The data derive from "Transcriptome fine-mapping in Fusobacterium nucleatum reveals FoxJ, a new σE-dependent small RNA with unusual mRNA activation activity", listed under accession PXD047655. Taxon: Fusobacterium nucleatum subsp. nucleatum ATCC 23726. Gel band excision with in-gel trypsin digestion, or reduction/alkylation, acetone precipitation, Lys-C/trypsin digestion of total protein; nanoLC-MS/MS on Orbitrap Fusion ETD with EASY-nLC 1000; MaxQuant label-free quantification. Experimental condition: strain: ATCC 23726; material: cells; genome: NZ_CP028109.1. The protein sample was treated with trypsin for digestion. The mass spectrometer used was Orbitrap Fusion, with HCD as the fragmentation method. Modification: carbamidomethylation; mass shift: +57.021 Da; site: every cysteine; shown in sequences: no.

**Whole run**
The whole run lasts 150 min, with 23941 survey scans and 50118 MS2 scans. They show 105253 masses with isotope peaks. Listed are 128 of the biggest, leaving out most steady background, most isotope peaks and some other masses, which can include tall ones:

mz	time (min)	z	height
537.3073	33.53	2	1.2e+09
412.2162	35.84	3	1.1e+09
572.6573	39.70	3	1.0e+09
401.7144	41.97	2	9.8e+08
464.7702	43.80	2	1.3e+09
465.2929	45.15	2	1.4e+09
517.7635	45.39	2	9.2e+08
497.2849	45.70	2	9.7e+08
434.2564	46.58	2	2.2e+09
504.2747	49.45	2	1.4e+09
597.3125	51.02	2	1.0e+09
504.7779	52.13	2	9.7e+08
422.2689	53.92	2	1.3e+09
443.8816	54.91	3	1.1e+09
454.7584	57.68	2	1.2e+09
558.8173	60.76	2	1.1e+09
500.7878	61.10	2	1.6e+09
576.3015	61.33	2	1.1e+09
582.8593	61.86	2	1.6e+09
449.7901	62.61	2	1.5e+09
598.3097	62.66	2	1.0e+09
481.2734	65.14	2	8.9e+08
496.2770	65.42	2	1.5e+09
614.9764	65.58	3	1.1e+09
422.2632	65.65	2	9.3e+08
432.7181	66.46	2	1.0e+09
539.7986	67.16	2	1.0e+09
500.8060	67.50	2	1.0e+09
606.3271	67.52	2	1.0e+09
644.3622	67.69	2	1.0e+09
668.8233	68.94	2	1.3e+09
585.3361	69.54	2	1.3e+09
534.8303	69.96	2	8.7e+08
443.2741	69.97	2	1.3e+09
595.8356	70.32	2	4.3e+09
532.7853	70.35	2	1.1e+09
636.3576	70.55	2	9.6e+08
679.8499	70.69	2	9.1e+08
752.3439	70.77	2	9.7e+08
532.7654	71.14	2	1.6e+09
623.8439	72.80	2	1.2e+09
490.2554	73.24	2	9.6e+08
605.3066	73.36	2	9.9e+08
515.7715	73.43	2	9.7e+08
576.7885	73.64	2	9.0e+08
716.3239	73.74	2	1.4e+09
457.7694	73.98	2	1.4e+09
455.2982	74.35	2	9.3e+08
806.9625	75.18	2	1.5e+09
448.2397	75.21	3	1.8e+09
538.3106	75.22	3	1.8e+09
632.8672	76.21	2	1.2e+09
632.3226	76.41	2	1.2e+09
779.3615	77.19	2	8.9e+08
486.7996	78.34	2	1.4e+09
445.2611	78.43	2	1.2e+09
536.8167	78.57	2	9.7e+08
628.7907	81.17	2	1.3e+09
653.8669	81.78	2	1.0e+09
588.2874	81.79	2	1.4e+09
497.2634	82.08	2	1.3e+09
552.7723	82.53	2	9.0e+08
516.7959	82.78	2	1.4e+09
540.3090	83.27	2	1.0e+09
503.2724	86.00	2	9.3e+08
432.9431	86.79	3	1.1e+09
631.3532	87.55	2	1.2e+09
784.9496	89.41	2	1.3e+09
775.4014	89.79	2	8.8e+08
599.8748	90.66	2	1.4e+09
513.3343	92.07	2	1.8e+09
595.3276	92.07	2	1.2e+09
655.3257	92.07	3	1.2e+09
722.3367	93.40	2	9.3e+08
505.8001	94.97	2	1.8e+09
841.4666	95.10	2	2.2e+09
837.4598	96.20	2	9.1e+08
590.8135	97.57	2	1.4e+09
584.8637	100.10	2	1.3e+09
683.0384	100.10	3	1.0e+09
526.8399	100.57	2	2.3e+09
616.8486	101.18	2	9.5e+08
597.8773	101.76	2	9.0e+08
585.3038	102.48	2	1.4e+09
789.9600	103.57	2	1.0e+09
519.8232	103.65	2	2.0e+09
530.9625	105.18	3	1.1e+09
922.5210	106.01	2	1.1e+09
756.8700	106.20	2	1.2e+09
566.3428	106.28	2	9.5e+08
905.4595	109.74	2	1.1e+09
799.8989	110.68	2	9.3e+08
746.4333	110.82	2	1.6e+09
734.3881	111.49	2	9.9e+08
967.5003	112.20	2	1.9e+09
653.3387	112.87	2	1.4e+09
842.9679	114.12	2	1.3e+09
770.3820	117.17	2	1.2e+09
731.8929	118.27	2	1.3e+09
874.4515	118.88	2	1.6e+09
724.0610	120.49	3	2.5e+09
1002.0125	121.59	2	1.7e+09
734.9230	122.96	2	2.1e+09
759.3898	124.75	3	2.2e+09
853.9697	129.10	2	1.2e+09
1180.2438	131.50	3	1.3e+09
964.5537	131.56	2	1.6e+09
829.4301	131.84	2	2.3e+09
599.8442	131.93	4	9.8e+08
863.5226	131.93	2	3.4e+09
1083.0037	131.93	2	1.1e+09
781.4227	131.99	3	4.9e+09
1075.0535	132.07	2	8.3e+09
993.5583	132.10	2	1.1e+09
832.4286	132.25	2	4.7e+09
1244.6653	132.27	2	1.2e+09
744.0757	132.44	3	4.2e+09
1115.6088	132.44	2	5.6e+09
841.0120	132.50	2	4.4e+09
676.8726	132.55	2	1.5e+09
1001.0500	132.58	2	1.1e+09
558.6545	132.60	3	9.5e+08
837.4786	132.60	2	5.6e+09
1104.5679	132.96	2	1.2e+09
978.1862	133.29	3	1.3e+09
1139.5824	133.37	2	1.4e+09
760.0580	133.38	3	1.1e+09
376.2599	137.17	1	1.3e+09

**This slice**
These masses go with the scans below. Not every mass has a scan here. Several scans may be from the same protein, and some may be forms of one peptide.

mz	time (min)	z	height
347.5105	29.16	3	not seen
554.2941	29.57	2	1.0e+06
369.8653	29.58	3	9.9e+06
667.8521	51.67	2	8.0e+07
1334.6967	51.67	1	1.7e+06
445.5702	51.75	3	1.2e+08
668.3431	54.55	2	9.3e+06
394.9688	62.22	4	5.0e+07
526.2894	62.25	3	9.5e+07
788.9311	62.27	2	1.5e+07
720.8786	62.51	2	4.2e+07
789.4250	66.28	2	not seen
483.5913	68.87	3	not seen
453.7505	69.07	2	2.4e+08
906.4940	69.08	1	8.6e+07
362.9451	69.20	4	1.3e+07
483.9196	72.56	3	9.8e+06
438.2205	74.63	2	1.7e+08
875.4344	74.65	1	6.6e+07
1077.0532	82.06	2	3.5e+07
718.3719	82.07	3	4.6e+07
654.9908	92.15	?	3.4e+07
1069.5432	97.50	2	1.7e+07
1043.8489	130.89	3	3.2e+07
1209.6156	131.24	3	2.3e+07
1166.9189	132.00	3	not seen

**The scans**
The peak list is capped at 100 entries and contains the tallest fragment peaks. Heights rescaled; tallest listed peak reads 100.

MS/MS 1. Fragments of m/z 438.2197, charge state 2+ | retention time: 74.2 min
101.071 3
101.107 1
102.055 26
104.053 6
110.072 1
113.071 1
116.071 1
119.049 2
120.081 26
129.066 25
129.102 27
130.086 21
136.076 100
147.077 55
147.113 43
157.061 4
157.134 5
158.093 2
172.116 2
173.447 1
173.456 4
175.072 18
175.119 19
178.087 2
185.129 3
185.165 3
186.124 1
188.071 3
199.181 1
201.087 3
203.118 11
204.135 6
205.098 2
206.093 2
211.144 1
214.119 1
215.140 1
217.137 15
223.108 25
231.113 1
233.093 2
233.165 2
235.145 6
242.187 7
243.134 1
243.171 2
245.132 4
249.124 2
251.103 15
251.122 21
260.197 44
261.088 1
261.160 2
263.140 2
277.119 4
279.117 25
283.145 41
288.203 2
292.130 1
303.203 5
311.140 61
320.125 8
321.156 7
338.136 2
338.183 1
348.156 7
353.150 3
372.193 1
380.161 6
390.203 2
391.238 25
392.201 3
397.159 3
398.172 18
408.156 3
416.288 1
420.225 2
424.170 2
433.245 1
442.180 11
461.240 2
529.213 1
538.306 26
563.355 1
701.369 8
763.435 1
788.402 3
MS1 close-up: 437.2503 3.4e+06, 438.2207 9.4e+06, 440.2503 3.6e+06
Assignment: SSYFMLK (prob. 0.99)
Protein: 2-hydroxyglutaryl-CoA dehydratase D-component (hgdB, D5RC19)
Explained peaks:
| m/z | ion |
|---|---|
| 101.107 | imm(K) |
| 104.053 | imm(M) |
| 120.081 | imm(F) |
| 129.102 | y1-H2O |
| 130.086 | y1-NH3 |
| 136.076 | imm(Y) |
| 147.077 | a2 |
| 147.113 | y1 |
| 157.061 | b2-H2O |
| 175.072 | b2 |
| 217.137 | int ML-CO |
| 223.108 | int SY-CO |
| 233.093 | int SY-H2O |
| 242.187 | y2-H2O |
| 243.171 | y2-NH3 |
| 245.132 | int ML |
| 251.103 | int SY |
| 251.122 | int FM-CO |
| 260.197 | y2 |
| 279.117 | int FM |
| 283.145 | int YF-CO |
| 311.140 | int YF |
| 320.125 | b3-H2O |
| 338.136 | b3 |
| 380.161 | int SYF-H2O |
| 391.238 | y3 |
| 392.201 | int FML |
| 398.172 | int SYF |
| 442.180 | int YFM |
| 529.213 | int SYFM |
| 538.306 | y4 |
| 701.369 | y5 |
| 788.402 | y6 |
Likely also present: IAEFLVGK (2+), giving b2 185.129, y2 204.135, y3 303.203, y4 416.288, b4 461.240, y5 563.355, y7 763.435

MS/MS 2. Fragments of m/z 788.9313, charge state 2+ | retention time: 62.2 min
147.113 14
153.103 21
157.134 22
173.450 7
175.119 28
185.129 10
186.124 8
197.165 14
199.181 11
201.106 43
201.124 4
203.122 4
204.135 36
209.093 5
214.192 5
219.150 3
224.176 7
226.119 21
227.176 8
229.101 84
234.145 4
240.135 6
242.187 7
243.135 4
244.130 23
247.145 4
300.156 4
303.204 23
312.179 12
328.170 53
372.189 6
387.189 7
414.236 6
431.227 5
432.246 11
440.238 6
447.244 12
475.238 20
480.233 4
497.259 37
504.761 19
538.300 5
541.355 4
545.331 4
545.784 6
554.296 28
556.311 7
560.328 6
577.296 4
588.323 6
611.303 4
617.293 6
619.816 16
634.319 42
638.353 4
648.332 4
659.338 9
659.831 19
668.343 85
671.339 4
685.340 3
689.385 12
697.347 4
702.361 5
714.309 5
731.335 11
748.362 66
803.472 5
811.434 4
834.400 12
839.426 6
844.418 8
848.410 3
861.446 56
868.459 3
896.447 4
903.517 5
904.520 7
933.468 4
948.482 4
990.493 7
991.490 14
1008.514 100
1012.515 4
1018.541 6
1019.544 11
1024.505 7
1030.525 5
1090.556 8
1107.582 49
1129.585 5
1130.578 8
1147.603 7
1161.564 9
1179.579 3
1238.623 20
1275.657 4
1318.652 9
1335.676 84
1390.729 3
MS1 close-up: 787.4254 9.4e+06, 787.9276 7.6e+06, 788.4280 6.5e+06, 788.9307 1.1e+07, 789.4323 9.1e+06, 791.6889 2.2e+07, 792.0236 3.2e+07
Assignment: KIPMVFLNHGQHR (prob. 0.99)
Protein: 2-hydroxyglutaryl-CoA dehydratase D-component (hgdB, D5RC19)
Explained peaks:
| m/z | ion |
|---|---|
| 175.119 | y1 |
| 201.106 | int PM-CO |
| 214.192 | a2 |
| 219.150 | int VF-CO |
| 224.176 | b2-H2O |
| 229.101 | int PM |
| 242.187 | b2 |
| 247.145 | int VF |
| 312.179 | y2 |
| 328.170 | int PMV |
| 431.227 | y7²⁺ |
| 440.238 | y3 |
| 475.238 | int PMVF |
| 480.233 | y4-NH3 |
| 497.259 | y4 |
| 504.761 | y8²⁺ |
| 545.784 | y9-NH3²⁺ |
| 554.296 | y9²⁺ |
| 588.323 | int PMVFL |
| 611.303 | y10-NH3²⁺ |
| 617.293 | y5-NH3 |
| 619.816 | y10²⁺ |
| 634.319 | y5 |
| 659.831 | y11-NH3²⁺ |
| 668.343 | y11²⁺ |
| 731.335 | y6-NH3 |
| 748.362 | y6 |
| 844.418 | y7-NH3 |
| 861.446 | y7 |
| 991.490 | y8-NH3 |
| 1008.514 | y8 |
| 1090.556 | y9-NH3 |
| 1107.582 | y9 |
| 1238.623 | y10 |
| 1318.652 | y11-NH3 |
| 1335.676 | y11 |
Likely also present: AIDKQDTIGSIEVGK (2+), giving y1 147.113, b2 185.129, y2 204.135, b3 300.156, y3 303.204, y4 432.246, y5 545.331, b5 556.311, b6 671.339, y7 689.385, y9 903.517, y10 1018.541

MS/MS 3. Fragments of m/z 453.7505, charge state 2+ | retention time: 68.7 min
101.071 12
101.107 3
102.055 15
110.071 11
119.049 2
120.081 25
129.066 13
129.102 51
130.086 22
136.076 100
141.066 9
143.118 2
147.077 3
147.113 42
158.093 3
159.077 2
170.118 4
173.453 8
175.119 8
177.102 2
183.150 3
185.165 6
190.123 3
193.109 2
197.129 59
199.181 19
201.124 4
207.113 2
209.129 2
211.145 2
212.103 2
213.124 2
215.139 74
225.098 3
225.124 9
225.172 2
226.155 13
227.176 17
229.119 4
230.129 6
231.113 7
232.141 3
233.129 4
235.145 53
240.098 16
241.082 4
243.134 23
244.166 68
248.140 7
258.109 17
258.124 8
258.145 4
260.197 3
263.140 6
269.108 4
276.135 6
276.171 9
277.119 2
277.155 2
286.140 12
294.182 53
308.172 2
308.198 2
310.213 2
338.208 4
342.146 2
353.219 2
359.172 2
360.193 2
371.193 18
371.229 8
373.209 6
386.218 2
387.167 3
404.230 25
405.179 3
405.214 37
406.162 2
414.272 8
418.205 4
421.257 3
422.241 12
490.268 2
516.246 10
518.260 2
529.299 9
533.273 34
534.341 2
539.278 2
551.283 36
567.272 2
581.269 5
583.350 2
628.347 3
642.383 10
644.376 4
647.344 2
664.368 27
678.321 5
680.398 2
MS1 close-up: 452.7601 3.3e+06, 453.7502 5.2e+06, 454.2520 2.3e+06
Assignment: ELLEQFK (prob. 0.99)
Protein: 2-hydroxyglutaryl-CoA dehydratase D-component (hgdB, D5RC19)
Explained peaks:
| m/z | ion |
|---|---|
| 101.071 | imm(Q) |
| 101.107 | imm(K) |
| 102.055 | a1 |
| 120.081 | imm(F) |
| 129.102 | y1-H2O |
| 130.086 | y1-NH3 |
| 147.113 | y1 |
| 215.139 | a2 |
| 225.124 | b2-H2O |
| 243.134 | b2 |
| 276.171 | y2-H2O |
| 277.155 | y2-NH3 |
| 294.182 | y2 |
| 338.208 | b3-H2O |
| 371.193 | int LEQ |
| 387.167 | int EQF-H2O |
| 404.230 | y3-H2O |
| 405.179 | int EQF |
| 405.214 | y3-NH3 |
| 422.241 | y3 |
| 518.260 | int LEQF |
| 533.273 | y4-H2O |
| 551.283 | y4 |
| 647.344 | y5-NH3 |
| 664.368 | y5 |

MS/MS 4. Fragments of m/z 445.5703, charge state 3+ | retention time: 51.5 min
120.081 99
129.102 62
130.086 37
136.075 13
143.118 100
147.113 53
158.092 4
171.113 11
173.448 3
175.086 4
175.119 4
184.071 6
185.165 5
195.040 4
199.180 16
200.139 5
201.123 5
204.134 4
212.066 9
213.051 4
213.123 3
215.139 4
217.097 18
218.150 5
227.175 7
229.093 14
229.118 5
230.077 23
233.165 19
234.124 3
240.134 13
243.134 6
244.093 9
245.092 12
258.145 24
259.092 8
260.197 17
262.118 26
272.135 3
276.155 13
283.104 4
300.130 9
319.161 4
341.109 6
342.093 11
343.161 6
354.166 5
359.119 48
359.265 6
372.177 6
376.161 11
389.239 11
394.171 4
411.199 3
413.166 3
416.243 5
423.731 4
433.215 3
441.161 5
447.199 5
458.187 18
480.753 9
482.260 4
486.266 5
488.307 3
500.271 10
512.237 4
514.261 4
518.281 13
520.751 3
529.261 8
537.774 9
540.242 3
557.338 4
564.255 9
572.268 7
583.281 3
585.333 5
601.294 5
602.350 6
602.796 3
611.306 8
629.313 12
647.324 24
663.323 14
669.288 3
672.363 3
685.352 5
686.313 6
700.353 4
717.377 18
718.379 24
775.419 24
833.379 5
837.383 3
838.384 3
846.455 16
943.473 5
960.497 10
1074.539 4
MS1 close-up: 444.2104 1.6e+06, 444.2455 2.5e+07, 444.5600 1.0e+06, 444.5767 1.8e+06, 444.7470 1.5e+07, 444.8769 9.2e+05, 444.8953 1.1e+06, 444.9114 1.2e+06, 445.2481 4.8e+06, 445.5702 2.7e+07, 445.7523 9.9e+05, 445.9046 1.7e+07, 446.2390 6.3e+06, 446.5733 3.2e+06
Assignment: IFNNAKEELEK (prob. 0.99)
Protein: 2-hydroxyglutaryl-CoA dehydratase D-component (hgdB, D5RC19)
Explained peaks:
| m/z | ion |
|---|---|
| 120.081 | imm(F) |
| 129.102 | y1-H2O |
| 130.086 | y1-NH3 |
| 147.113 | y1 |
| 233.165 | a2 |
| 258.145 | y2-H2O |
| 276.155 | y2 |
| 300.130 | int NNA |
| 354.166 | int EEL-H2O |
| 372.177 | int EEL |
| 376.161 | int FNN |
| 389.239 | y3 |
| 423.731 | y7²⁺ |
| 447.199 | int FNNA |
| 480.753 | y8²⁺ |
| 500.271 | y4-H2O |
| 518.281 | y4 |
| 529.261 | y9-NH3²⁺ |
| 537.774 | y9²⁺ |
| 602.796 | y10-NH3²⁺ |
| 611.306 | y10²⁺ |
| 629.313 | y5-H2O |
| 647.324 | y5 |
| 775.419 | y6 |
| 846.455 | y7 |
| 943.473 | y8-NH3 |
| 960.497 | y8 |
| 1074.539 | y9 |

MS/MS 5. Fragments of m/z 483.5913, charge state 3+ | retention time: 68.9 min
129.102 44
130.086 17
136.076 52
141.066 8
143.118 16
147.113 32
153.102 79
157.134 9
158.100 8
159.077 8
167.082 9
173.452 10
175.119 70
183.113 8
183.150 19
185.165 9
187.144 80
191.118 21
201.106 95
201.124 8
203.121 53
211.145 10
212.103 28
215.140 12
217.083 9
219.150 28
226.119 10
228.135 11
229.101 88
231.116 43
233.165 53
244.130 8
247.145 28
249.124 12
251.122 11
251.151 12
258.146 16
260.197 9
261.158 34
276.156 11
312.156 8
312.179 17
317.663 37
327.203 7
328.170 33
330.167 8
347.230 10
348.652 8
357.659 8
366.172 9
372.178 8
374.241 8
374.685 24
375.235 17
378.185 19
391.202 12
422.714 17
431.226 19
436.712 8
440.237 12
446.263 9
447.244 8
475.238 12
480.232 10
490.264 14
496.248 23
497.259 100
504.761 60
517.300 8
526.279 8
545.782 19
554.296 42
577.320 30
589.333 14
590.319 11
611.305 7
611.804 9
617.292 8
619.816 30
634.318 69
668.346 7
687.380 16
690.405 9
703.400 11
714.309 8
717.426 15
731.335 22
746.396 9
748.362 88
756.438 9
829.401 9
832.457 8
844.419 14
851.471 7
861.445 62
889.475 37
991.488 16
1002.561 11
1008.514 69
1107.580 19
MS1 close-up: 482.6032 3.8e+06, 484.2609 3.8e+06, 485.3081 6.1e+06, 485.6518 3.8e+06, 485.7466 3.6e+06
Compared with scan 2, this peptide measures about 128.10 Da lighter. Recurring here: that scan's y7, y7²⁺, y8, y8²⁺, y9, y9²⁺, y10²⁺ and y11²⁺.
Assignment: IPMVFLNHGQHR (prob. 0.99)
Protein: 2-hydroxyglutaryl-CoA dehydratase D-component (hgdB, D5RC19)
Explained peaks:
| m/z | ion |
|---|---|
| 175.119 | y1 |
| 183.150 | a2 |
| 211.145 | b2 |
| 312.179 | y2 |
| 317.663 | y5²⁺ |
| 328.170 | int PMV |
| 366.172 | y6-NH3²⁺ |
| 374.685 | y6²⁺ |
| 378.185 | int MVF |
| 422.714 | y7-NH3²⁺ |
| 431.226 | y7²⁺ |
| 440.237 | y3 |
| 475.238 | int PMVF |
| 480.232 | y4-NH3 |
| 496.248 | y8-NH3²⁺ |
| 497.259 | y4 |
| 504.761 | y8²⁺ |
| 545.782 | y9-NH3²⁺ |
| 554.296 | y9²⁺ |
| 611.305 | y10-NH3²⁺ |
| 611.804 | y10-NH3²⁺ iso1 |
| 617.292 | y5-NH3 |
| 619.816 | y10²⁺ |
| 634.318 | y5 |
| 668.346 | y11²⁺ |
| 731.335 | y6-NH3 |
| 748.362 | y6 |
| 844.419 | y7-NH3 |
| 861.445 | y7 |
| 991.488 | y8-NH3 |
| 1008.514 | y8 |
| 1107.580 | y9 |

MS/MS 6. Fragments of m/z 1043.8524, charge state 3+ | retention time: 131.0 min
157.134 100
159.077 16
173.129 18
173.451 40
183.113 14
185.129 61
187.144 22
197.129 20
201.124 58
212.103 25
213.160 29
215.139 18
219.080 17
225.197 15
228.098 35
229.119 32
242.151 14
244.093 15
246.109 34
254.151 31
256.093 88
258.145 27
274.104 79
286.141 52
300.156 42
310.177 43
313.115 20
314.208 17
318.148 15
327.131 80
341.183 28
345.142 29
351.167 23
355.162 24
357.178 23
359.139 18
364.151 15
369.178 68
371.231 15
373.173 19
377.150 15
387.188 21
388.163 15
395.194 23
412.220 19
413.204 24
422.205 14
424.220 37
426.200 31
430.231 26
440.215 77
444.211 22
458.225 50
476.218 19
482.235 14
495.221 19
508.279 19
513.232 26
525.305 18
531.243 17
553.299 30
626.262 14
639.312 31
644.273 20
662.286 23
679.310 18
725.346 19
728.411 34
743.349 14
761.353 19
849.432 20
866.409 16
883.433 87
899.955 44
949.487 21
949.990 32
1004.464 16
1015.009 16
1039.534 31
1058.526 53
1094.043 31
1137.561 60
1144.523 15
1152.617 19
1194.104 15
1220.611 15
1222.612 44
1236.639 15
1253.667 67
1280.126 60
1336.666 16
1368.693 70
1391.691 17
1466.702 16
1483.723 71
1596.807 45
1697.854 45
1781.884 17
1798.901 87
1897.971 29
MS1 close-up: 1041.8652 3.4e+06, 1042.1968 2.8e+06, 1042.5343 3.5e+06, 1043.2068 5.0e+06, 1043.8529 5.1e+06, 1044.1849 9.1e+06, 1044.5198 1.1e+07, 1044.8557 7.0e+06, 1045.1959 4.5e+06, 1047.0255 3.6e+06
Assignment: ALDGTLDGLSASMVTTLDDTLRPFSQNYK (prob. 0.99)
Protein: 2-hydroxyglutaryl-CoA dehydratase D-component (hgdB, D5RC19)
Explained peaks:
| m/z | ion |
|---|---|
| 157.134 | a2 |
| 159.077 | int GT |
| 173.129 | int LS-CO |
| 183.113 | int LS-H2O |
| 185.129 | b2 |
| 187.144 | int TL-CO |
| 197.129 | int TL-H2O |
| 201.124 | int LS |
| 215.139 | int TL |
| 219.080 | int SM |
| 228.098 | int SAS-H2O |
| 229.119 | int LD |
| 246.109 | int SAS |
| 256.093 | int DGT-H2O |
| 258.145 | int GLS |
| 274.104 | int DGT |
| 286.141 | int LDG |
| 300.156 | b3 |
| 310.177 | y2 |
| 318.148 | int SMV |
| 357.178 | b4 |
| 373.173 | int DGLS |
| 377.150 | int SASM |
| 387.188 | int LDGT |
| 424.220 | y3 |
| 430.231 | a5 |
| 440.215 | b5-H2O |
| 458.225 | b5 |
| 553.299 | b6-H2O |
| 639.312 | y5 |
| 725.346 | b8-H2O |
| 849.432 | y14²⁺ |
| 866.409 | y7-NH3 |
| 883.433 | y7 |
| 899.955 | y15²⁺ |
| 949.487 | y16²⁺ |
| 949.990 | y16²⁺ iso1 |
| 1015.009 | y17²⁺ |
| 1039.534 | y8 |
| 1058.526 | y18²⁺ |
| 1094.043 | y19²⁺ |
| 1137.561 | y20²⁺ |
| 1152.617 | y9 |
| 1194.104 | y21²⁺ |
| 1222.612 | y22²⁺ |
| 1236.639 | y10-NH3 |
| 1253.667 | y10 |
| 1280.126 | y23²⁺ |
| 1336.666 | y24²⁺ |
| 1368.693 | y11 |
| 1466.702 | y12-NH3 |
| 1483.723 | y12 |
| 1596.807 | y13 |
| 1697.854 | y14 |
| 1781.884 | y15-NH3 |
| 1798.901 | y15 |
| 1897.971 | y16 |

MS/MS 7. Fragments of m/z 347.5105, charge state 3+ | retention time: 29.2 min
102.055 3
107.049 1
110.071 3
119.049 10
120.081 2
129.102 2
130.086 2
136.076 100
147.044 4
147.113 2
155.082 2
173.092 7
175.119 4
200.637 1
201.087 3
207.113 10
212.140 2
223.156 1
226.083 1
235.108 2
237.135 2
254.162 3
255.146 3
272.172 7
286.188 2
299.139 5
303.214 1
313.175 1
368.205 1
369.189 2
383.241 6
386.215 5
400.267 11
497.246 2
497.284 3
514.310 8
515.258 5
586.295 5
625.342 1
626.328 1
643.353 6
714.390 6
Assignment: YYAENPRK (prob. 0.99)
Protein: 2-hydroxyglutaryl-CoA dehydratase D-component (hgdB, D5RC19)
Explained peaks:
| m/z | ion |
|---|---|
| 102.055 | imm(E) |
| 129.102 | y1-H2O |
| 130.086 | y1-NH3 |
| 136.076 | imm(Y) |
| 147.113 | y1 |
| 173.092 | int AE-CO |
| 200.637 | y3²⁺ |
| 201.087 | int AE |
| 207.113 | int YA-CO |
| 235.108 | int YA |
| 254.162 | int PR |
| 286.188 | y2-NH3 |
| 299.139 | a2 |
| 303.214 | y2 |
| 313.175 | y5-H2O²⁺ |
| 368.205 | int NPR |
| 383.241 | y3-NH3 |
| 400.267 | y3 |
| 497.246 | int ENPR |
| 497.284 | y4-NH3 |
| 514.310 | y4 |
| 625.342 | y5-H2O |
| 626.328 | y5-NH3 |
| 643.353 | y5 |
| 714.390 | y6 |

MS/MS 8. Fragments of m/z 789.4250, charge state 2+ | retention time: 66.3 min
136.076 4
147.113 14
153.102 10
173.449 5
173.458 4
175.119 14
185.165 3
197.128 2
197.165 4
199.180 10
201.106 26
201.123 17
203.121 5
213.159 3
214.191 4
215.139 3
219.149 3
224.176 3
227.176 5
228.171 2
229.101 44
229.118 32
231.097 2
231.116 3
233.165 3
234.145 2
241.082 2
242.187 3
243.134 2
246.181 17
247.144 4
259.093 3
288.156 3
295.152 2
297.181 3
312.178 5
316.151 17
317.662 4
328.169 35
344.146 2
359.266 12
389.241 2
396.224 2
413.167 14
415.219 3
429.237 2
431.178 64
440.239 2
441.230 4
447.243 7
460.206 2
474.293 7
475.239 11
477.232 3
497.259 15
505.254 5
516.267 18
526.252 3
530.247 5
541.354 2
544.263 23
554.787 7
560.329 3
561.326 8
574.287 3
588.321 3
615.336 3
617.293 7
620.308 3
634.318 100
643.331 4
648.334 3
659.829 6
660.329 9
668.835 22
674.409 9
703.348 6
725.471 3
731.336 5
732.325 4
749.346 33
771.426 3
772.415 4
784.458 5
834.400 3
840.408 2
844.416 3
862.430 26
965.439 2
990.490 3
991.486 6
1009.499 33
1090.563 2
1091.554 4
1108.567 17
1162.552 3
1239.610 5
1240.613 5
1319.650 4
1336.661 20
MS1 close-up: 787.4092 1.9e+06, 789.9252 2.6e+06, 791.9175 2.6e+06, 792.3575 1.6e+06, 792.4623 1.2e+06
Against scan 2, this peptide measures about 0.99 Da heavier. Recurring here: that scan's b2, y1, y2, y3, y4 and y5. Moved by the same mass, divided by the ion's charge: that scan's y6 to 749.346, y7 to 862.430, y8 to 1009.499, y8²⁺ to 505.254, y9 to 1108.567.
Assignment: KIPMVFLN[+0.9840]HGQHR (prob. 0.99)
Protein: 2-hydroxyglutaryl-CoA dehydratase D-component (hgdB, D5RC19)
Explained peaks:
| m/z | ion |
|---|---|
| 175.119 | y1 |
| 214.191 | a2 |
| 224.176 | b2-H2O |
| 242.187 | b2 |
| 295.152 | y2-NH3 |
| 312.178 | y2 |
| 328.169 | int PMV |
| 440.239 | y3 |
| 460.206 | int HGQH |
| 475.239 | int PMVF |
| 497.259 | y4 |
| 505.254 | y8²⁺ |
| 554.787 | y9²⁺ |
| 588.321 | int PMVFL |
| 617.293 | y5-NH3 |
| 620.308 | y10²⁺ |
| 634.318 | y5 |
| 668.835 | y11²⁺ |
| 703.348 | int PMVFLN[+0.9840] |
| 732.325 | y6-NH3 |
| 749.346 | y6 |
| 862.430 | y7 |
| 1009.499 | y8 |
| 1108.567 | y9 |
| 1239.610 | y10 |
| 1240.613 | y10 iso1 |
| 1336.661 | y11 |

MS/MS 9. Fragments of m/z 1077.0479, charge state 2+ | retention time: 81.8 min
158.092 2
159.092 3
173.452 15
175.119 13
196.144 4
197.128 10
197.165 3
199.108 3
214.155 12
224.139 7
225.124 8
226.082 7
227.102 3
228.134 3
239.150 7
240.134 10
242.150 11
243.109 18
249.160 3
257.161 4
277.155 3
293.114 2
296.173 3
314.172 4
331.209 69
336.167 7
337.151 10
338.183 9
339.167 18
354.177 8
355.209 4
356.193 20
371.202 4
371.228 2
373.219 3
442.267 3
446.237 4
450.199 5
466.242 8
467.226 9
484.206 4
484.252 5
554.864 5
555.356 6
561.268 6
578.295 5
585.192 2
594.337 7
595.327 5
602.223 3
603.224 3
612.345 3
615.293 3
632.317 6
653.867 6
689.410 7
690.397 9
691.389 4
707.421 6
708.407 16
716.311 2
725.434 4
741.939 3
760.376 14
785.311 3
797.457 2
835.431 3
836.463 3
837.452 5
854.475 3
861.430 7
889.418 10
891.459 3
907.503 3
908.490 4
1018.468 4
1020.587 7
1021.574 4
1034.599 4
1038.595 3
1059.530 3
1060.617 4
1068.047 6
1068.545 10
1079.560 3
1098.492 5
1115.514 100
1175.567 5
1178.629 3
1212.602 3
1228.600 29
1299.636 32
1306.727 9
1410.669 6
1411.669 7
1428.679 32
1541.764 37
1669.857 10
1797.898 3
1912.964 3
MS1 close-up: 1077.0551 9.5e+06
Assignment: QLNQKLEALPEEQWDGVR (prob. 0.90)
Protein: 2-hydroxyglutaryl-CoA dehydratase D-component (hgdB, D5RC19)
Explained peaks:
| m/z | ion |
|---|---|
| 158.092 | y1-NH3 |
| 159.092 | imm(W) |
| 175.119 | y1 |
| 199.108 | int PE-CO |
| 214.155 | a2 |
| 224.139 | b2-H2O |
| 225.124 | b2-NH3 |
| 227.102 | int PE |
| 228.134 | int LN |
| 242.150 | b2 |
| 243.109 | int NQ |
| 257.161 | y2-NH3 |
| 314.172 | int LEA |
| 331.209 | y3 |
| 338.183 | b3-H2O |
| 339.167 | b3-NH3 |
| 356.193 | b3 |
| 371.202 | int NQK |
| 371.228 | int KLE |
| 442.267 | int KLEA |
| 446.237 | y4 |
| 466.242 | b4-H2O |
| 467.226 | b4-NH3 |
| 484.206 | int PEEQ |
| 484.252 | b4 |
| 594.337 | b5-H2O |
| 612.345 | b5 |
| 615.293 | y5-NH3 |
| 632.317 | y5 |
| 707.421 | b6-H2O |
| 708.407 | b6-NH3 |
| 725.434 | b6 |
| 760.376 | y6 |
| 785.311 | int PEEQWD |
| 835.431 | y14²⁺ |
| 836.463 | b7-H2O |
| 837.452 | b7-NH3 |
| 854.475 | b7 |
| 889.418 | y7 |
| 907.503 | b8-H2O |
| 908.490 | b8-NH3 |
| 1018.468 | y8 |
| 1020.587 | b9-H2O |
| 1021.574 | b9-NH3 |
| 1038.595 | b9 |
| 1068.047 | prec-H2O²⁺ |
| 1068.545 | prec-NH3²⁺ |
| 1098.492 | y9-NH3 |
| 1115.514 | y9 |
| 1228.600 | y10 |
| 1299.636 | y11 |
| 1410.669 | y12-H2O |
| 1411.669 | y12-H2O iso1 |
| 1428.679 | y12 |
| 1541.764 | y13 |
| 1669.857 | y14 |

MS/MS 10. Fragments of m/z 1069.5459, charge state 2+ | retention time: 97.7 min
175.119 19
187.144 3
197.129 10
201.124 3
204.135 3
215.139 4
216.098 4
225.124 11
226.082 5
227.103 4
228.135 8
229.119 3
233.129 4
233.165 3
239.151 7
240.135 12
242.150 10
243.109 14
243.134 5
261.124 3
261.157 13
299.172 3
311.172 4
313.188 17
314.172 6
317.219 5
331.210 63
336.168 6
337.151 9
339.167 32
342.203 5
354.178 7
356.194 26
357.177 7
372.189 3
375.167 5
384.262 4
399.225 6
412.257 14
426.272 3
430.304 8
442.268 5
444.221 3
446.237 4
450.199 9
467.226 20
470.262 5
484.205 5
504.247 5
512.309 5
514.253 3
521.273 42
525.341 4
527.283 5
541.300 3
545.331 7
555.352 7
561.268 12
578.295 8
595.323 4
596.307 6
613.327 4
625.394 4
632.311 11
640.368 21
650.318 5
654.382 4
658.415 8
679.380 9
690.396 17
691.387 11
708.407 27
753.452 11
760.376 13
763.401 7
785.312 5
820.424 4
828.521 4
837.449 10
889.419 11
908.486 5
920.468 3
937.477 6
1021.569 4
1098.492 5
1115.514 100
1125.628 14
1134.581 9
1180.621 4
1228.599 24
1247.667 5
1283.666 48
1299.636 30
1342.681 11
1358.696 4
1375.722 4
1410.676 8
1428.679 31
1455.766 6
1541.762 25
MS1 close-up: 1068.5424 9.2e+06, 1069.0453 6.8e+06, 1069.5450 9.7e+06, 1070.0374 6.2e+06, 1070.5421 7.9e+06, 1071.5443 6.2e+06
Assignment: ILNQQLEALPEEQWDGVR (prob. 0.99)
Protein: a variant or close relative of 2-hydroxyglutaryl-CoA dehydratase D-component (hgdB, D5RC19)
Explained peaks:
| m/z | ion |
|---|---|
| 175.119 | y1 |
| 314.172 | int LEA |
| 331.210 | y3 |
| 356.194 | int LNQ |
| 446.237 | y4 |
| 484.205 | int PEEQ |
| 632.311 | y5 |
| 650.318 | y11²⁺ |
| 760.376 | y6 |
| 785.312 | int PEEQWD |
| 889.419 | y7 |
| 1098.492 | y9-NH3 |
| 1115.514 | y9 |
| 1228.599 | y10 |
| 1299.636 | y11 |
| 1410.676 | y12-H2O |
| 1428.679 | y12 |
| 1541.762 | y13 |

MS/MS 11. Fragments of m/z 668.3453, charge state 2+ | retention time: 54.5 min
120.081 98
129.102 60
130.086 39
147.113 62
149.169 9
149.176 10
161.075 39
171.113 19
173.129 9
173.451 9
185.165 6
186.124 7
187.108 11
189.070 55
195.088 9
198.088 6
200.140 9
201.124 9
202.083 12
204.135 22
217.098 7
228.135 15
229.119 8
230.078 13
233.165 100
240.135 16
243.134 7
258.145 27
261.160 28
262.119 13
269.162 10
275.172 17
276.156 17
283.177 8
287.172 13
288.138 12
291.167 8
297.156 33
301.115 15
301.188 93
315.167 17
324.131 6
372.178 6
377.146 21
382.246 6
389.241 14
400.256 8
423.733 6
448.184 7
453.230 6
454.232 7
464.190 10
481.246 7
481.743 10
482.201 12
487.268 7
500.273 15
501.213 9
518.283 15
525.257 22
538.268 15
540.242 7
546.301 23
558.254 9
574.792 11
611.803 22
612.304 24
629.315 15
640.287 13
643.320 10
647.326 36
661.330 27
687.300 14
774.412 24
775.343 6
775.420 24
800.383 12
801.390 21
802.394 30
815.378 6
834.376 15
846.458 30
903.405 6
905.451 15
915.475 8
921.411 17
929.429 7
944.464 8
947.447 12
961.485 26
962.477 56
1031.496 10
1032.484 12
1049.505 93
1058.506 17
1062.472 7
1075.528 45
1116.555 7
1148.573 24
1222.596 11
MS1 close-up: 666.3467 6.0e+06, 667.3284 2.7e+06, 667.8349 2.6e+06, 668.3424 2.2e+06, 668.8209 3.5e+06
Relative to scan 4, this peptide measures about 0.99 Da heavier. The peaks in common include that scan's y1, y2, y3, y4, y5, y6, y7 and y7²⁺. Shifted by that mass, divided by the ion's charge: that scan's y8 to 961.485, y8²⁺ to 481.246, y9 to 1075.528, y9²⁺ to 538.268, y10²⁺ to 611.803.
Assignment: IFNN[+0.9840]AKEELEK (prob. 0.99)
Protein: 2-hydroxyglutaryl-CoA dehydratase D-component (hgdB, D5RC19)
Explained peaks:
| m/z | ion |
|---|---|
| 120.081 | imm(F) |
| 129.102 | y1-H2O |
| 130.086 | y1-NH3 |
| 147.113 | y1 |
| 233.165 | a2 |
| 258.145 | y2-H2O |
| 261.160 | b2 |
| 276.156 | y2 |
| 301.115 | int NN[+0.9840]A |
| 315.167 | int N[+0.9840]AK |
| 372.178 | int EEL |
| 377.146 | int FNN[+0.9840] |
| 389.241 | y3 |
| 423.733 | y7²⁺ |
| 448.184 | int FNN[+0.9840]A |
| 481.246 | y8²⁺ |
| 500.273 | y4-H2O |
| 518.283 | y4 |
| 538.268 | y9²⁺ |
| 611.803 | y10²⁺ |
| 612.304 | y10²⁺ iso1 |
| 629.315 | y5-H2O |
| 647.326 | y5 |
| 775.420 | y6 |
| 846.458 | y7 |
| 929.429 | b8-H2O |
| 944.464 | y8-NH3 |
| 947.447 | b8 |
| 961.485 | y8 |
| 1058.506 | y9-NH3 |
| 1075.528 | y9 |
| 1222.596 | y10 |

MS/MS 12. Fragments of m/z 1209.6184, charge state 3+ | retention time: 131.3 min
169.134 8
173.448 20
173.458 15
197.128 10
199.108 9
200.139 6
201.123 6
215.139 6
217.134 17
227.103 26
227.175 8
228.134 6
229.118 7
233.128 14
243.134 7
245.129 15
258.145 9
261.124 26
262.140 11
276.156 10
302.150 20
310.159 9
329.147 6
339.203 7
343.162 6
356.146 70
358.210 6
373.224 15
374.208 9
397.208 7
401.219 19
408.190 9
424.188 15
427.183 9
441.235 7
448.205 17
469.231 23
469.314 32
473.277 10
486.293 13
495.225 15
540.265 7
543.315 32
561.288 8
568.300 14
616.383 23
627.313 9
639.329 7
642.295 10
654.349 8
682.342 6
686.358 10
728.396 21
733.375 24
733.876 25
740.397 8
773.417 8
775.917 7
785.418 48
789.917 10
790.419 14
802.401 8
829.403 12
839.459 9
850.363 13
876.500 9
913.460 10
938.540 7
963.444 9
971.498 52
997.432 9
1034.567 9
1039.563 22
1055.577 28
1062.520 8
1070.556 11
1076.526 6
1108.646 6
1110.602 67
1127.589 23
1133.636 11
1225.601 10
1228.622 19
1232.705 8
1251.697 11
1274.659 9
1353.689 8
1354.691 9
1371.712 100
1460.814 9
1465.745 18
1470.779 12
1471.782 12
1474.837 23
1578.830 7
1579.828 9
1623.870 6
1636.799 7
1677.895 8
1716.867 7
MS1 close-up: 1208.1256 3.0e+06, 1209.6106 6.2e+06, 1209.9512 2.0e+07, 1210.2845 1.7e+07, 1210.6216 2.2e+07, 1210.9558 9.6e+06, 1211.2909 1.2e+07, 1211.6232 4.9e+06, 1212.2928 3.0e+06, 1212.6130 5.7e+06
Assignment: KAVGIFPYYAPEEIVYAGGMVPFGVWGGQGPIEK (prob. 0.99)
Protein: 2-hydroxyglutaryl-CoA dehydratase D-component (hgdB, D5RC19)
Explained peaks:
| m/z | ion |
|---|---|
| 169.134 | int VP-CO |
| 197.128 | int VP |
| 199.108 | int PE-CO |
| 200.139 | b2 |
| 215.139 | int EI-CO |
| 217.134 | int FP-CO |
| 227.103 | int PE |
| 228.134 | int AVG |
| 233.128 | int PY-CO |
| 243.134 | int EI |
| 245.129 | int FP |
| 258.145 | y2-H2O |
| 261.124 | int PY |
| 276.156 | y2 |
| 302.150 | int PFG |
| 339.203 | b4-NH3 |
| 356.146 | int PEE |
| 397.208 | int GPIE |
| 401.219 | int VPFG |
| 408.190 | int FPY |
| 424.188 | int PYY |
| 427.183 | int APEE |
| 469.231 | int PEEI |
| 469.314 | b5 |
| 486.293 | y4 |
| 495.225 | int PYYA |
| 543.315 | y5 |
| 568.300 | int PEEIV |
| 616.383 | b6 |
| 654.349 | y6-NH3 |
| 686.358 | y13²⁺ |
| 728.396 | y7 |
| 733.375 | b13²⁺ |
| 733.876 | b13²⁺ iso1 |
| 785.418 | y8 |
| 789.917 | b14²⁺ |
| 790.419 | b14²⁺ iso1 |
| 876.500 | b8 |
| 971.498 | y9 |
| 1039.563 | b9 |
| 1110.602 | b10 |
| 1127.589 | y11 |
| 1274.659 | y12 |
| 1353.689 | y13-H2O |
| 1354.691 | y13-NH3 |
| 1371.712 | y13 |
| 1465.745 | b13 |
| 1470.779 | y14 |
| 1471.782 | y14 iso1 |
| 1578.830 | b14 |
| 1579.828 | b14 iso1 |
| 1677.895 | b15 |

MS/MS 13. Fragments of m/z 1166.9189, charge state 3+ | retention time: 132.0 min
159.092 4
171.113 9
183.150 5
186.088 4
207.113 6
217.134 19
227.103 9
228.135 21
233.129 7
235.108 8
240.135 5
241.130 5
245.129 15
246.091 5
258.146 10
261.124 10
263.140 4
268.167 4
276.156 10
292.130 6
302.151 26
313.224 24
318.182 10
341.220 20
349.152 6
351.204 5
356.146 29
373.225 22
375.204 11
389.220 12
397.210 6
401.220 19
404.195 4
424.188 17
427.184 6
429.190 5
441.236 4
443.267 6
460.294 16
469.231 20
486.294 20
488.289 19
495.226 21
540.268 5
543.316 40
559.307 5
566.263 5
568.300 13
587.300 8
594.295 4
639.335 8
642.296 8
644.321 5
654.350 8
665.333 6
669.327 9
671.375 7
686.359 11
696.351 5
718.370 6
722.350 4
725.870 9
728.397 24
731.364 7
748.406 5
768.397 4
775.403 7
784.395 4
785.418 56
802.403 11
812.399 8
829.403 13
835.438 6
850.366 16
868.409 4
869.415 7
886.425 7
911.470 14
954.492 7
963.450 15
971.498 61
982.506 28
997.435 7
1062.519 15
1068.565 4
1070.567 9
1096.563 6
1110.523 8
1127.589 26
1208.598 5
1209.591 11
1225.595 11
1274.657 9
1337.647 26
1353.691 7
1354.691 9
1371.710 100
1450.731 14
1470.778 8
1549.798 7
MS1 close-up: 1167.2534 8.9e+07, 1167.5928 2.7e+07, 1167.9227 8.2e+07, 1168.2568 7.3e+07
Compared with scan 12, the neutral mass is about 128.10 Da lighter. Recurring here: scan 12's y7, y8, y9, y11, y12, y13, y13²⁺ and y14. Shifted by that mass: scan 12's b5 to 341.220 (b4 here), b6 to 488.289 (b5 here), b8 to 748.406 (b7 here), b9 to 911.470 (b8 here), b10 to 982.506 (b9 here).
Assignment: AVGIFPYYAPEEIVYAGGMVPFGVWGGQGPIEK (prob. 0.99)
Protein: 2-hydroxyglutaryl-CoA dehydratase D-component (hgdB, D5RC19)
Explained peaks:
| m/z | ion |
|---|---|
| 159.092 | imm(W) |
| 171.113 | b2 |
| 186.088 | int GQ |
| 207.113 | int YA-CO |
| 217.134 | int FP-CO |
| 227.103 | int PE |
| 228.135 | b3 |
| 233.129 | int PY-CO |
| 235.108 | int YA |
| 245.129 | int FP |
| 246.091 | int GGM |
| 258.146 | y2-H2O |
| 261.124 | int PY |
| 263.140 | int VY |
| 268.167 | int GPI |
| 276.156 | y2 |
| 292.130 | int YAG |
| 302.151 | int PFG |
| 313.224 | a4 |
| 318.182 | int GIF |
| 341.220 | b4 |
| 349.152 | int YAGG |
| 356.146 | int PEE |
| 397.210 | int GPIE |
| 401.220 | int VPFG |
| 424.188 | int PYY |
| 427.184 | int APEE |
| 429.190 | int WGGQ |
| 460.294 | a5 |
| 469.231 | int PEEI |
| 486.294 | y4 |
| 488.289 | b5 |
| 495.226 | int PYYA |
| 543.316 | y5 |
| 568.300 | int PEEIV |
| 587.300 | int PFGVW |
| 644.321 | int PFGVWG |
| 654.350 | y6-NH3 |
| 671.375 | y6 |
| 686.359 | y13²⁺ |
| 728.397 | y7 |
| 731.364 | int PEEIVY |
| 748.406 | b7 |
| 768.397 | y8-NH3 |
| 785.418 | y8 |
| 911.470 | b8 |
| 971.498 | y9 |
| 982.506 | b9 |
| 1070.567 | y10 |
| 1127.589 | y11 |
| 1208.598 | b11 |
| 1274.657 | y12 |
| 1337.647 | b12 |
| 1353.691 | y13-H2O |
| 1354.691 | y13-NH3 |
| 1371.710 | y13 |
| 1450.731 | b13 |
| 1470.778 | y14 |
| 1549.798 | b14 |

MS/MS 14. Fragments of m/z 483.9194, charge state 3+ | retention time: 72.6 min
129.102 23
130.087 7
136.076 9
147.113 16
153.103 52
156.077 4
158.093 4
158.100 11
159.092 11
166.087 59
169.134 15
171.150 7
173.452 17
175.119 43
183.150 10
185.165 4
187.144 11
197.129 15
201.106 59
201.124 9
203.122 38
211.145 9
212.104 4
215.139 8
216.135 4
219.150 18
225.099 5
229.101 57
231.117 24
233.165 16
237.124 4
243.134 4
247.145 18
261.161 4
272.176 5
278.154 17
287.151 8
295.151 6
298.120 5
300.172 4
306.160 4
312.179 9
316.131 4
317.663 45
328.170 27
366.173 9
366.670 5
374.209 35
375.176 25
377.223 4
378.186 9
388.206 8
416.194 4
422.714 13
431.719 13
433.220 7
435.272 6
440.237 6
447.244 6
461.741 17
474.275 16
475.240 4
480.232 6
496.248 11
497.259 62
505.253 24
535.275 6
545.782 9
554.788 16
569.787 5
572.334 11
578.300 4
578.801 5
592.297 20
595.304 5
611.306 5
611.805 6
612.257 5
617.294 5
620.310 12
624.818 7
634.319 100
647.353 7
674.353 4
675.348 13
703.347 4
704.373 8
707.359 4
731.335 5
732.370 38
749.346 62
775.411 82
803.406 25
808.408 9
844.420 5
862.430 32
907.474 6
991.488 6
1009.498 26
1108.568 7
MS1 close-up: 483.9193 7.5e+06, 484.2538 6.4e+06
Compared with scan 5, the neutral mass is about 0.98 Da heavier. Shared peaks include scan 5's b2, y1, y2, y3, y4, y5 and y5²⁺. Shifted by that mass, divided by the ion's charge: scan 5's y6 to 749.346, y6²⁺ to 375.176, y7 to 862.430, y7²⁺ to 431.719, y8 to 1009.498.
Assignment: IPMVFLN[+0.9840]HGQHR (prob. 0.99)
Protein: 2-hydroxyglutaryl-CoA dehydratase D-component (hgdB, D5RC19)
Explained peaks:
| m/z | ion |
|---|---|
| 158.093 | y1-NH3 |
| 175.119 | y1 |
| 183.150 | a2 |
| 211.145 | b2 |
| 295.151 | y2-NH3 |
| 312.179 | y2 |
| 317.663 | y5²⁺ |
| 328.170 | int PMV |
| 375.176 | y6²⁺ |
| 378.186 | int MVF |
| 431.719 | y7²⁺ |
| 440.237 | y3 |
| 475.240 | int PMVF |
| 480.232 | y4-NH3 |
| 497.259 | y4 |
| 505.253 | y8²⁺ |
| 554.788 | y9²⁺ |
| 569.787 | b10²⁺ |
| 617.294 | y5-NH3 |
| 620.310 | y10²⁺ |
| 634.319 | y5 |
| 703.347 | int PMVFLN[+0.9840] |
| 749.346 | y6 |
| 862.430 | y7 |
| 1009.498 | y8 |
| 1108.568 | y9 |

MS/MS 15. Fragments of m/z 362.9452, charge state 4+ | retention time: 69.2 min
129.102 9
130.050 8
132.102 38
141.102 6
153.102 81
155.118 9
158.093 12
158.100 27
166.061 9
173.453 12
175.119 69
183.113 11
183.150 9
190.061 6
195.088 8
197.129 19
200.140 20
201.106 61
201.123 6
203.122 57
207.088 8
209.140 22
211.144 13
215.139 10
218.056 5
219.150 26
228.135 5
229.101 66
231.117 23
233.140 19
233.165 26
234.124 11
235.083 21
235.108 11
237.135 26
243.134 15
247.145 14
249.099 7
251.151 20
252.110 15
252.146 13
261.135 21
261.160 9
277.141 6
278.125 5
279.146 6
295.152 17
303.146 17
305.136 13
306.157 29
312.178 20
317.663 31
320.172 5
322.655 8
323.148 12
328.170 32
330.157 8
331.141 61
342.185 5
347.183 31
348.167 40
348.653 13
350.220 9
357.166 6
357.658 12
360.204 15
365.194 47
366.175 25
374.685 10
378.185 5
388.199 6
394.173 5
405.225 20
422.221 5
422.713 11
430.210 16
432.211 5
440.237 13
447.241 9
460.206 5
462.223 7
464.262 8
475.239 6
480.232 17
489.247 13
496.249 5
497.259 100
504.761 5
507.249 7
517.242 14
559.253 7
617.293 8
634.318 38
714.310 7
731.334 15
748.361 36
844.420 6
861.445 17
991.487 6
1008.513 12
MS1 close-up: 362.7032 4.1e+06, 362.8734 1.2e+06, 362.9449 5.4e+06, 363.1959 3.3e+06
Same neutral mass as scan 5, in a different charge state and at about the same time. Shared peaks include scan 5's y4, y5, y5²⁺, y6, y6²⁺, y7, y8 and y8²⁺.
Assignment: IPMVFLNHGQHR (prob. 0.99)
Protein: 2-hydroxyglutaryl-CoA dehydratase D-component (hgdB, D5RC19)
Explained peaks:
| m/z | ion |
|---|---|
| 158.093 | y1-NH3 |
| 175.119 | y1 |
| 183.150 | a2 |
| 211.144 | b2 |
| 295.152 | y2-NH3 |
| 312.178 | y2 |
| 317.663 | y5²⁺ |
| 323.148 | int HGQ |
| 328.170 | int PMV |
| 342.185 | b3 |
| 365.194 | int LNH |
| 366.175 | y6-NH3²⁺ |
| 374.685 | y6²⁺ |
| 378.185 | int MVF |
| 422.713 | y7-NH3²⁺ |
| 440.237 | y3 |
| 460.206 | int HGQH |
| 475.239 | int PMVF |
| 480.232 | y4-NH3 |
| 496.249 | y8-NH3²⁺ |
| 497.259 | y4 |
| 504.761 | y8²⁺ |
| 617.293 | y5-NH3 |
| 634.318 | y5 |
| 731.334 | y6-NH3 |
| 748.361 | y6 |
| 844.420 | y7-NH3 |
| 861.445 | y7 |
| 991.487 | y8-NH3 |
| 1008.513 | y8 |

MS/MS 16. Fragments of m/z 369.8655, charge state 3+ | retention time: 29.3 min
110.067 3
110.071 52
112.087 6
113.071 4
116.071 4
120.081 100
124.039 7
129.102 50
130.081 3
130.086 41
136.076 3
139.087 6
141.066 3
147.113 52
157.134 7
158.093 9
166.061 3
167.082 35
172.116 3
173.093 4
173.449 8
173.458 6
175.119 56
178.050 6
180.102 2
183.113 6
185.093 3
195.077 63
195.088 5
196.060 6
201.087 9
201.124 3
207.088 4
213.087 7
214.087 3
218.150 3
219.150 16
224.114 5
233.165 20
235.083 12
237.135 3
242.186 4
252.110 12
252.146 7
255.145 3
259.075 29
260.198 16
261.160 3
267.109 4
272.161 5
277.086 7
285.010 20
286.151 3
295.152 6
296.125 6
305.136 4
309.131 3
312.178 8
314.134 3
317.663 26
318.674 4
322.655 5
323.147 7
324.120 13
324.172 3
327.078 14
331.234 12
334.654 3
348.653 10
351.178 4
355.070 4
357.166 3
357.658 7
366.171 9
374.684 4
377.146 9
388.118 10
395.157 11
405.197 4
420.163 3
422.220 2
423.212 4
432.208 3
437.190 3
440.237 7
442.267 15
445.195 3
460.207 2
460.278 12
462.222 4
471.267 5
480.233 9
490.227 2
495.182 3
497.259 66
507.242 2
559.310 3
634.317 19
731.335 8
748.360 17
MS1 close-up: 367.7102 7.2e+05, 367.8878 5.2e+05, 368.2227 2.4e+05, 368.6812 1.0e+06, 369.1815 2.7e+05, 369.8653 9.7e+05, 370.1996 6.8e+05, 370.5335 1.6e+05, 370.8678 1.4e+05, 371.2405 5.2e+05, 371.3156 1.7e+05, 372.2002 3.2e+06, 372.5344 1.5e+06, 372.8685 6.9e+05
Relative to scan 15, the neutral mass is about 341.18 Da lighter. Shared peaks include scan 15's y1, y2, y3, y4, y5, y5²⁺, y6 and y6²⁺.
Assignment: VFLNHGQHR (prob. 0.99)
Protein: 2-hydroxyglutaryl-CoA dehydratase D-component (hgdB, D5RC19)
Explained peaks:
| m/z | ion |
|---|---|
| 110.071 | imm(H) |
| 112.087 | imm(R-NH3) |
| 120.081 | imm(F) |
| 158.093 | y1-NH3 |
| 175.119 | y1 |
| 219.150 | a2 |
| 295.152 | y2-NH3 |
| 309.131 | int NHG |
| 312.178 | y2 |
| 317.663 | y5²⁺ |
| 323.147 | int HGQ |
| 366.171 | y6-NH3²⁺ |
| 374.684 | y6²⁺ |
| 423.212 | y3-NH3 |
| 437.190 | int NHGQ |
| 440.237 | y3 |
| 460.207 | int HGQH |
| 480.233 | y4-NH3 |
| 497.259 | y4 |
| 634.317 | y5 |
| 731.335 | y6-NH3 |
| 748.360 | y6 |

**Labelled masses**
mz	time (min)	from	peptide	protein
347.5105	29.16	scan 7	YYAENPRK	hgdB
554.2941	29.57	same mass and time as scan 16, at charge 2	VFLNHGQHR	hgdB
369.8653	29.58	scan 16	VFLNHGQHR	hgdB
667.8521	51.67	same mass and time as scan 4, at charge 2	IFNNAKEELEK	hgdB
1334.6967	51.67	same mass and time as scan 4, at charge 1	IFNNAKEELEK	hgdB
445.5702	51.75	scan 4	IFNNAKEELEK	hgdB
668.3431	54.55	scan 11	IFNN[+0.9840]AKEELEK	hgdB
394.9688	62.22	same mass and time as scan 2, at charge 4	KIPMVFLNHGQHR	hgdB
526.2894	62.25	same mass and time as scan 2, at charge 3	KIPMVFLNHGQHR	hgdB
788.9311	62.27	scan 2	KIPMVFLNHGQHR	hgdB
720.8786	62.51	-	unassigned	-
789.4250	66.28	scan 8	KIPMVFLN[+0.9840]HGQHR	hgdB
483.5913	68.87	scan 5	IPMVFLNHGQHR	hgdB
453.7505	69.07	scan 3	ELLEQFK	hgdB
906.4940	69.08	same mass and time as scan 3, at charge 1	ELLEQFK	hgdB
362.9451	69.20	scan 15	IPMVFLNHGQHR	hgdB
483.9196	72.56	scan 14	IPMVFLN[+0.9840]HGQHR	hgdB
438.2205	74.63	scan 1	SSYFMLK	hgdB
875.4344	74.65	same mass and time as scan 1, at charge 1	SSYFMLK	hgdB
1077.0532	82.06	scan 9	QLNQKLEALPEEQWDGVR	hgdB
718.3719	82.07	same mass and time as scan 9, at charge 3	QLNQKLEALPEEQWDGVR	hgdB
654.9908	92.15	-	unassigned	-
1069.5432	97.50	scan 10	ILNQQLEALPEEQWDGVR	a variant or close relative of hgdB
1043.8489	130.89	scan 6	ALDGTLDGLSASMVTTLDDTLRPFSQNYK	hgdB
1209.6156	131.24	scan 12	KAVGIFPYYAPEEIVYAGGMVPFGVWGGQGPIEK	hgdB
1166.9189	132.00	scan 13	AVGIFPYYAPEEIVYAGGMVPFGVWGGQGPIEK	hgdB

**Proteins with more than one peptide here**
- Scans 1, 2, 3, 4, 5, 6, 7, 8, 9, 10, 11, 12, 13, 14, 15 and 16: 12 peptides of 2-hydroxyglutaryl-CoA dehydratase D-component (hgdB, D5RC19) or of its close relatives.